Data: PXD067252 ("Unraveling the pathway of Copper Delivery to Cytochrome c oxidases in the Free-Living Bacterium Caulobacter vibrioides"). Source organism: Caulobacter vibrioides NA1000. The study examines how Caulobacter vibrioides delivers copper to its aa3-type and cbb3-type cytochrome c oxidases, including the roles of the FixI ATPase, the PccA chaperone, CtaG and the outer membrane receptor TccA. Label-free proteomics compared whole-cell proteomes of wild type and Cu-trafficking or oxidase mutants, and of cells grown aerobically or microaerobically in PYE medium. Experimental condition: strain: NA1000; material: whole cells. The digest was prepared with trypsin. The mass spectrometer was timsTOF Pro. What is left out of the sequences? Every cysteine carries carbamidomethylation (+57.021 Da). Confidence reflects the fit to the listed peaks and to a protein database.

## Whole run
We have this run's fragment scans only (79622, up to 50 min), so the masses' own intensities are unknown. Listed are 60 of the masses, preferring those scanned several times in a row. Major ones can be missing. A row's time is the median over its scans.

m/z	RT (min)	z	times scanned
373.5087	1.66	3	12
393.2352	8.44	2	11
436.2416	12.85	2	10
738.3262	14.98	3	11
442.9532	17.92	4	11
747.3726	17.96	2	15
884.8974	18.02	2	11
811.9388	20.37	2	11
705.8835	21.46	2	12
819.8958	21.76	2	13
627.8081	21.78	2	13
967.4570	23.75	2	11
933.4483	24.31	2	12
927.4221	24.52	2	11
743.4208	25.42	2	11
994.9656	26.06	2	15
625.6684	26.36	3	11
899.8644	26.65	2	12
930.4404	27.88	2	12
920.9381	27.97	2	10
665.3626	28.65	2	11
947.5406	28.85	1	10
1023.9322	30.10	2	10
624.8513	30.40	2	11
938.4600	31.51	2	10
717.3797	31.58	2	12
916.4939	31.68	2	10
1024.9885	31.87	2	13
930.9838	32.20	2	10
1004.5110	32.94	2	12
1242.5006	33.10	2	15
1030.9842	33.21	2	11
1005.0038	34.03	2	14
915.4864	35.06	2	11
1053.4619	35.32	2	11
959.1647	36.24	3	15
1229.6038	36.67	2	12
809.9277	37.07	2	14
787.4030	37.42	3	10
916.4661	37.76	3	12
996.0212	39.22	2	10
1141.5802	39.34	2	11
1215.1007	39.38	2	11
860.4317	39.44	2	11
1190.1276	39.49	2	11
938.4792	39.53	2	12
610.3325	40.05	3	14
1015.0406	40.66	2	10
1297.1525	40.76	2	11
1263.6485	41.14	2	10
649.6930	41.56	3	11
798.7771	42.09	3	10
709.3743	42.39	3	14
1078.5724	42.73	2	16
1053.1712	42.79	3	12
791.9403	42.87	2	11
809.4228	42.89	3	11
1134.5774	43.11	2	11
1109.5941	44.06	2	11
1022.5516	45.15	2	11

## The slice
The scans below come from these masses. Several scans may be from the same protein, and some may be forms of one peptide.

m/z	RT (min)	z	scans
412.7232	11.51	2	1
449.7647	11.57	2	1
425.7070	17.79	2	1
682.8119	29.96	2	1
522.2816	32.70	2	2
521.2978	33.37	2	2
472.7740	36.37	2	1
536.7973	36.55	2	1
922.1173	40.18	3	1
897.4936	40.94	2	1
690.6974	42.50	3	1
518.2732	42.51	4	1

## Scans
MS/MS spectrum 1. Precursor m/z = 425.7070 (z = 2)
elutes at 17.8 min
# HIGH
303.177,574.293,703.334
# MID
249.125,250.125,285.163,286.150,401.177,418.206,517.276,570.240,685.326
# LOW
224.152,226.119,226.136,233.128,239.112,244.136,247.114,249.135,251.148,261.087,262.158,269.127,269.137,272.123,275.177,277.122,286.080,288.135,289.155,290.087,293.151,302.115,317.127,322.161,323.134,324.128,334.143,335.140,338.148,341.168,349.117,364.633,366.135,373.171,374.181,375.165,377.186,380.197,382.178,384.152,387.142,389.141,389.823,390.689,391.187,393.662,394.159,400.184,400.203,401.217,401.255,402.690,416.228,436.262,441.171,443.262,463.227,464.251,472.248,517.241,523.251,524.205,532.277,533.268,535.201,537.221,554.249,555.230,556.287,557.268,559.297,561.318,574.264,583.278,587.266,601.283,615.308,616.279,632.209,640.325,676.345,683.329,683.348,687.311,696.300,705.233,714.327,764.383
Likeliest peptide: FEGVDQR - 99%
From: tRNA (guanine-N(1)-)-methyltransferase (trmD, Q9ABM9)
Fragment ions: a2 = 249.125, internal-GVD = 272.123, b2 = 277.122, y2-NH3 = 286.150, y2 = 303.177, b3 = 334.143, internal-GVDQ = 400.184, y3-NH3 = 401.177, y3 = 418.206, y4 = 517.276, y5-H2O = 556.287, y5-NH3 = 557.268, y5 = 574.293, y6-H2O = 685.326, y6 = 703.334

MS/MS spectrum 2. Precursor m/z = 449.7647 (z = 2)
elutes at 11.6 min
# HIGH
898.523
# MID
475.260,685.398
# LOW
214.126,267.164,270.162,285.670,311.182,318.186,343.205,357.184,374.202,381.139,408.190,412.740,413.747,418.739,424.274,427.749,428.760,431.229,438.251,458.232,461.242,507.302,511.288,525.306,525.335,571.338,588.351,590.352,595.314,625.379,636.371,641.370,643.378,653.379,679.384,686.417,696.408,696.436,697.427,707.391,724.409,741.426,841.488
Likeliest peptide: GRPLTQAR - 99%
From: tRNA (guanine-N(1)-)-methyltransferase (trmD, Q9ABM9)
Fragment ions: b2 = 214.126, y5-H2O^2 = 285.670, b3 = 311.182, b6-H2O^2 = 318.186, y6^2 = 343.205, y3-NH3 = 357.184, y7-NH3^2 = 412.740, b4 = 424.274, y4-NH3 = 458.232, y4 = 475.260, b5-H2O = 507.302, internal-PLTQA = 511.288, b5 = 525.306, y5 = 588.351, a6 = 625.379, b6 = 653.379, y6 = 685.398, b7-NH3 = 707.391, b7 = 724.409, y7 = 841.488, precursor = 898.523

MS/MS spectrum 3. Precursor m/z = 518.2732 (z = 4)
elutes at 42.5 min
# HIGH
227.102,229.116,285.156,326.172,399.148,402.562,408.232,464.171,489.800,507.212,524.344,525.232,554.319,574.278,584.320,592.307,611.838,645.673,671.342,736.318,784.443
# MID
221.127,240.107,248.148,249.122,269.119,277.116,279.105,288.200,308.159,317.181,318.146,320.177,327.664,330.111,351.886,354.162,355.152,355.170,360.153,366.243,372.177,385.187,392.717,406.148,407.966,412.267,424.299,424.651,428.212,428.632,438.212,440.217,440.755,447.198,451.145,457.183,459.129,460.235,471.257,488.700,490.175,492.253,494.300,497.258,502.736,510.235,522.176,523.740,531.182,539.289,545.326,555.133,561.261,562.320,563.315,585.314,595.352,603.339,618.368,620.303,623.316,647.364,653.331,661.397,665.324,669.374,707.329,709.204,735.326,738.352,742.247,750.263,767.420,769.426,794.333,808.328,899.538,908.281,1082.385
Likeliest peptide: TFEELDIPEVLLSGDHKK - 99%
From: tRNA (guanine-N(1)-)-methyltransferase (trmD, Q9ABM9)
Fragment ions: a2 = 221.127, b2 = 249.122, internal-DIP = 326.172, y6-NH3^2 = 327.664, b3-H2O = 360.153, internal-EEL = 372.177, y7^2 = 392.717, y11^3 = 408.232, y3 = 412.267, internal-GDHK = 438.212, y8-NH3^2 = 440.755, b4 = 507.212, y10-H2O^2 = 554.319, y10^2 = 563.315, y5 = 584.320, y11-NH3^2 = 603.339, y11^2 = 611.838, b5 = 620.303, y6-H2O = 653.331, y6 = 671.342, a6 = 707.329, b6 = 735.326, y7 = 784.443

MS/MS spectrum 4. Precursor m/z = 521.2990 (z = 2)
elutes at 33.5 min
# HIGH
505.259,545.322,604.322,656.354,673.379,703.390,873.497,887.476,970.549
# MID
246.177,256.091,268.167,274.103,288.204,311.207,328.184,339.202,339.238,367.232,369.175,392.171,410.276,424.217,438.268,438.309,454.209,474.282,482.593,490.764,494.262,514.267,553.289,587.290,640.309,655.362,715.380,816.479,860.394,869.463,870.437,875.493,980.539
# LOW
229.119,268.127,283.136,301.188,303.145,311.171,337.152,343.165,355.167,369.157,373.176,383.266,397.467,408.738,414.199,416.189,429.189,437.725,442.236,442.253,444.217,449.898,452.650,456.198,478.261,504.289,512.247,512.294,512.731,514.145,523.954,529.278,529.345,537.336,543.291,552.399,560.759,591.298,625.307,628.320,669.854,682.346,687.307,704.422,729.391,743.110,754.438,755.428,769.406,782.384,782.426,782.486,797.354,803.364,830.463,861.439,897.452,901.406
Likeliest peptide: APGIVVLCGR - 99%
From: tRNA (guanine-N(1)-)-methyltransferase (trmD, Q9ABM9)
Fragment ions: internal-PGI = 268.167, a4 = 311.207, b4 = 339.202, internal-PGIV = 367.232, y3 = 392.171, y7^2 = 408.738, a5 = 410.276, b5 = 438.268, y4 = 505.259, precursor-H2O^2 = 512.294, b6 = 537.336, y5-NH3 = 587.290, y5 = 604.322, y6 = 703.390, y7 = 816.479, y8 = 873.497, y9 = 970.549

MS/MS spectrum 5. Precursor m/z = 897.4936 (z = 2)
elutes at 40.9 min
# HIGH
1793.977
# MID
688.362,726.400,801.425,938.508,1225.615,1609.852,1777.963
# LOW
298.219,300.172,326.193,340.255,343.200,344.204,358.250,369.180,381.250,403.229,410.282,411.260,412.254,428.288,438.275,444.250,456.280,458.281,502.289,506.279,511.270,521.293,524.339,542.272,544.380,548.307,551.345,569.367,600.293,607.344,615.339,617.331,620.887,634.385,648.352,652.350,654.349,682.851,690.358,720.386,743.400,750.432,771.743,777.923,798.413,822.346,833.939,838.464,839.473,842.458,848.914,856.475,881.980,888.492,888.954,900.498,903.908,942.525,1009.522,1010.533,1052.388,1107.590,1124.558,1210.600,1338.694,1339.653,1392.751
Likeliest peptide: LAGTLITDAHLADVLDR - 99%
From: Dihydrofolate synthase/folylpolyglutamate synthase (CCNA_03655, A0A0H3CDY1)
Fragment ions: b4 = 343.200, y3 = 403.229, a5 = 428.288, b5-H2O = 438.275, b5 = 456.280, y4 = 502.289, b6-H2O = 551.345, b6 = 569.367, y5-NH3 = 600.293, y5 = 617.331, y6 = 688.362, y13^2 = 726.400, b16-H2O^2 = 801.425, b9-H2O = 838.464, b9-H2O iso1 = 839.473, b9 = 856.475, precursor-H2O^2 = 888.492, y8 = 938.508, y10 = 1124.558, y11 = 1225.615, y12 = 1338.694, y15 = 1609.852, precursor = 1793.977

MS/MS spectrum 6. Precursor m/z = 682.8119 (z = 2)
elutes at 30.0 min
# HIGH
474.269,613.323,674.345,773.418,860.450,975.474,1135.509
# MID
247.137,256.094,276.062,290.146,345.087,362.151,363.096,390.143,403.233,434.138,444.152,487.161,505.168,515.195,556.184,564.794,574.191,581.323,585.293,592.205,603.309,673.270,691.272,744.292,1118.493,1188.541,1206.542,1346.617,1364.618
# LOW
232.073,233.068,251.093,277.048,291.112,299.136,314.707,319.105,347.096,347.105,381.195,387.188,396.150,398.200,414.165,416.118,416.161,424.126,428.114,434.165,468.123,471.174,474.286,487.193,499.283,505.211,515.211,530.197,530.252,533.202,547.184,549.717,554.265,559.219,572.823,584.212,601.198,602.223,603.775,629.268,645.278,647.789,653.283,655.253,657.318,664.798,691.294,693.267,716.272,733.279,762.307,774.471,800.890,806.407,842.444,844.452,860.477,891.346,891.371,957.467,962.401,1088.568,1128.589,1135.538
Likeliest peptide: ASACDSVAEALDR - 99%
From: Dihydrofolate synthase/folylpolyglutamate synthase (CCNA_03655, A0A0H3CDY1)
Fragment ions: internal-AC = 232.073, y2 = 290.146, internal-SAC = 319.105, internal-CDS-H2O = 345.087, a4 = 362.151, internal-CDS = 363.096, internal-SVAE = 387.188, b4 = 390.143, y3 = 403.233, y4 = 474.269, b5-H2O = 487.161, b5 = 505.168, b6-H2O = 574.191, y5-H2O = 585.293, b6 = 592.205, y5 = 603.309, y11^2 = 603.775, y6-NH3 = 657.318, b7-H2O = 673.270, y6 = 674.345, b7 = 691.272, b8-H2O = 744.292, b8 = 762.307, y7 = 773.418, y8-H2O = 842.444, y8 = 860.450, b9 = 891.346, y9-H2O = 957.467, b10 = 962.401, y9 = 975.474, y10-NH3 = 1118.493, y10 = 1135.509, y11-H2O = 1188.541, y11 = 1206.542, precursor = 1364.618

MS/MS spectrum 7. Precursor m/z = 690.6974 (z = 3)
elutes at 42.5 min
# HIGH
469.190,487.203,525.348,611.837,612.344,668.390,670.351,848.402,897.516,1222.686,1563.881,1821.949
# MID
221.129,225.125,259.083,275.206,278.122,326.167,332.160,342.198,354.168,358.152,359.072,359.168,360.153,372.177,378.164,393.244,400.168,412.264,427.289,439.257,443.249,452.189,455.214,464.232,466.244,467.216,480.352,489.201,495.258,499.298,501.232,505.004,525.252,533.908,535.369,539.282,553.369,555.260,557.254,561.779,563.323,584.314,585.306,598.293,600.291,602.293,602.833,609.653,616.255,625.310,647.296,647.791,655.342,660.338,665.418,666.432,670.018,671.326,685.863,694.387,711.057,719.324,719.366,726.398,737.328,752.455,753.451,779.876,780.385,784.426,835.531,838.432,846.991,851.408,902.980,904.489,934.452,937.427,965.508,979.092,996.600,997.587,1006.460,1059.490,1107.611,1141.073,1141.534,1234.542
Same neutral mass as scan 3, in a different charge state and at about the same time. Recurring here: scan 3's y3, y5, y7, y10^2 and y11^2.
Likeliest peptide: TFEELDIPEVLLSGDHKK - 99%
From: tRNA (guanine-N(1)-)-methyltransferase (trmD, Q9ABM9)
Fragment ions: a2 = 221.129, y2 = 275.206, internal-EEL-H2O = 354.168, b3-H2O = 360.153, internal-EEL = 372.177, b3 = 378.164, y3 = 412.264, internal-LDIP = 439.257, internal-DIPE = 455.214, internal-EELD = 487.203, b4-H2O = 489.201, y10^2 = 563.323, y5 = 584.314, b5-H2O = 602.293, y11-H2O^2 = 602.833, y11^2 = 611.837, y12^2 = 668.390, y7 = 784.426, b7 = 848.402, y8 = 897.516, y16-NH3^2 = 902.980, y9 = 996.600, y10-H2O = 1107.611, y11 = 1222.686, y14 = 1563.881, y16 = 1821.949

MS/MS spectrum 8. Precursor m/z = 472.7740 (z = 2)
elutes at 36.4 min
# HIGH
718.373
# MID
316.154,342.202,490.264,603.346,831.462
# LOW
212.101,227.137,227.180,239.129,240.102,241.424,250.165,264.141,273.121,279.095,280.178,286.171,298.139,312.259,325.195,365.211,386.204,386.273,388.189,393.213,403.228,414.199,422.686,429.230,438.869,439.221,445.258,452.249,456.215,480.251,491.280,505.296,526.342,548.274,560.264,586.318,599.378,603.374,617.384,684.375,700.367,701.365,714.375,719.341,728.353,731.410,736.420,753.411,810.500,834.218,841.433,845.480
Likeliest peptide: LIDLSLDR - 99%
From: Dihydrofolate synthase/folylpolyglutamate synthase (CCNA_03655, A0A0H3CDY1)
Fragment ions: b2 = 227.180, y2-NH3 = 273.121, b3 = 342.202, y3-NH3 = 386.204, y3 = 403.228, y4 = 490.264, y5-NH3 = 586.318, y5 = 603.346, y6-H2O = 700.367, y6 = 718.373, y7 = 831.462

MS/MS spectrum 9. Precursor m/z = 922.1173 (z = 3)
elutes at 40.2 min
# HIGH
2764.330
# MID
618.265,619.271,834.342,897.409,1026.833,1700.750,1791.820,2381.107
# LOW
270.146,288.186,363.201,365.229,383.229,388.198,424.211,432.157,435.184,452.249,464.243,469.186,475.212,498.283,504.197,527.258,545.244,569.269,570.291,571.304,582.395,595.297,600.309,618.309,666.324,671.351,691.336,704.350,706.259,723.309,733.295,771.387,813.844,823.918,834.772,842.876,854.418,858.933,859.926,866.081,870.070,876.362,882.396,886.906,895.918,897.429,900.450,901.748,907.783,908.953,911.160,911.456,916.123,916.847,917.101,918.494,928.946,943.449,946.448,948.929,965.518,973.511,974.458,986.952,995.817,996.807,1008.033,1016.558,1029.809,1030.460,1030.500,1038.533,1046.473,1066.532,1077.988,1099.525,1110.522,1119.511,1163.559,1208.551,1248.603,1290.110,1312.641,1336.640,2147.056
Likeliest peptide: no peptide assigned
Some peaks fit a peptide that may have been co-isolated: APTLGETFRPPTQTFATITDPCDAR, 3+, precursor 921.79. Ions: b3 = 270.146, b4 = 383.229, y5 = 618.265, y6 = 733.295, y7 = 834.342, b9 = 973.511, y10 = 1119.511, y21 = 2381.107

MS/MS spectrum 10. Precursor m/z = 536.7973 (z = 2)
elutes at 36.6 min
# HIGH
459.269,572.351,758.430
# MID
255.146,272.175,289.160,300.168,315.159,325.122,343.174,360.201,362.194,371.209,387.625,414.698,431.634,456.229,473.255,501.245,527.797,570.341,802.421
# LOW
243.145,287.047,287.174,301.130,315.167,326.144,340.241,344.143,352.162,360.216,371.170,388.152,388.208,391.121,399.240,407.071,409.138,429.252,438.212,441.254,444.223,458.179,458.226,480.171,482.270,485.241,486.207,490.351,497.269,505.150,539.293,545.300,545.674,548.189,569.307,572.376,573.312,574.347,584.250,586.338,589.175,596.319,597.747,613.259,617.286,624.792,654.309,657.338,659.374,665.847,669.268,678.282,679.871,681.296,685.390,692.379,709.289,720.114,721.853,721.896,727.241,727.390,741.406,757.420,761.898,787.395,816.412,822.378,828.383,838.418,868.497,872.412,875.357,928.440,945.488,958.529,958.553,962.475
Likeliest peptide: GGSLWIVANR - 99%
From: 16S rRNA m(2)G 1207 methyltransferase RsmC (CCNA_01914, A0A0H3C929)
Fragment ions: a4 = 287.174, y2 = 289.160, b4 = 315.167, y3-NH3 = 343.174, y3 = 360.201, y6-NH3^2 = 371.209, internal-WIV = 399.240, y4-H2O = 441.254, internal-GSLW = 444.223, y4 = 459.269, b5 = 501.245, precursor-H2O^2 = 527.797, y5 = 572.351, b6-H2O = 596.319, y6-NH3 = 741.406, y6 = 758.430, y8 = 958.553

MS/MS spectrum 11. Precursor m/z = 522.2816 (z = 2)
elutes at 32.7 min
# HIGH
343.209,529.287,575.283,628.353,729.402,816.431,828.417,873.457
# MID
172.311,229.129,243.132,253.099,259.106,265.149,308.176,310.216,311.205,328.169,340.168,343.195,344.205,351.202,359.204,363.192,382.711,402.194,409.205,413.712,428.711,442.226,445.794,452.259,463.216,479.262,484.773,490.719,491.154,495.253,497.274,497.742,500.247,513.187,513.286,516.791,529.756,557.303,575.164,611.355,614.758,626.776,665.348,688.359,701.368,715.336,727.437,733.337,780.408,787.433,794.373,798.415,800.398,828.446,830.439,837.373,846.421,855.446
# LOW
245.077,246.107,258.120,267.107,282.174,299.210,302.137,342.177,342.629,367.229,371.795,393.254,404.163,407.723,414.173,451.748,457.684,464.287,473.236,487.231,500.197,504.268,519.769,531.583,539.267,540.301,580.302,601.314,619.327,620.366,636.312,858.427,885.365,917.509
Likeliest peptide: GLGSTVWPAR - 90%
From: Dihydrofolate synthase/folylpolyglutamate synthase (CCNA_03655, A0A0H3CDY1)
Fragment ions: y2-NH3 = 229.129, internal-GST = 246.107, y3 = 343.209, y9-H2O^2 = 484.773, b6-H2O = 497.274, precursor-H2O^2 = 513.286, y4 = 529.287, y5 = 628.353, b7 = 701.368, y6 = 729.402, b8-H2O = 780.408, b8 = 798.415, y7 = 816.431, y8-H2O = 855.446, y8 = 873.457

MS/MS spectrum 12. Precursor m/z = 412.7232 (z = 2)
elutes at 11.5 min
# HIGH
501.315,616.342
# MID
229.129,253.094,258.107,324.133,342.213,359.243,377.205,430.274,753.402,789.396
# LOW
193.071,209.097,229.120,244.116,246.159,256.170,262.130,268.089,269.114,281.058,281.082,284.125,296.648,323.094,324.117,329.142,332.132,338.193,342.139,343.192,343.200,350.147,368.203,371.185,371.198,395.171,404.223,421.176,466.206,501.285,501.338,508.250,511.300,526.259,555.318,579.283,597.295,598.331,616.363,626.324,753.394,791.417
Likeliest peptide: AHDAALAR - 99%
From: Dihydrofolate synthase/folylpolyglutamate synthase (CCNA_03655, A0A0H3CDY1)
Fragment ions: y2-NH3 = 229.129, y2 = 246.159, internal-HD = 253.094, internal-DAA = 258.107, b3 = 324.133, y3-NH3 = 342.213, y3 = 359.243, y7-H2O^2 = 368.203, y7^2 = 377.205, b4 = 395.171, y4 = 430.274, b5 = 466.206, y5 = 501.315, b6 = 579.283, y6-H2O = 598.331, y6 = 616.342, y7 = 753.402

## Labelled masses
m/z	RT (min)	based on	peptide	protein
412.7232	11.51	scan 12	AHDAALAR	Dihydrofolate synthase/folylpolyglutamate synthase (A0A0H3CDY1)
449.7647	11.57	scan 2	GRPLTQAR	trmD
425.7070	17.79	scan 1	FEGVDQR	trmD
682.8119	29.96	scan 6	ASACDSVAEALDR	Dihydrofolate synthase/folylpolyglutamate synthase (A0A0H3CDY1)
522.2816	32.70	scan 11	GLGSTVWPAR	Dihydrofolate synthase/folylpolyglutamate synthase (A0A0H3CDY1)
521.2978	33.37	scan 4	APGIVVLCGR	trmD
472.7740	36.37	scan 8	LIDLSLDR	Dihydrofolate synthase/folylpolyglutamate synthase (A0A0H3CDY1)
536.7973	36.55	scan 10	GGSLWIVANR	16S rRNA m(2)G 1207 methyltransferase RsmC (A0A0H3C929)
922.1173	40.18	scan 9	no label	-
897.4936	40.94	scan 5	LAGTLITDAHLADVLDR	Dihydrofolate synthase/folylpolyglutamate synthase (A0A0H3CDY1)
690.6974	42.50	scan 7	TFEELDIPEVLLSGDHKK	trmD
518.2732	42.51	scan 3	TFEELDIPEVLLSGDHKK	trmD

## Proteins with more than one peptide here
- Scans 1, 2, 3, 4 and 7: 4 peptides of tRNA (guanine-N(1)-)-methyltransferase (trmD, Q9ABM9). These scans cover residues 91-98, 105-121 and 186-203 of its 245 residues.
- Scans 5, 6, 8, 11 and 12: 5 peptides of Dihydrofolate synthase/folylpolyglutamate synthase (CCNA_03655, A0A0H3CDY1). These scans cover residues 7-14, 22-29, 91-107, 282-291 and 393-405 of its 437 residues.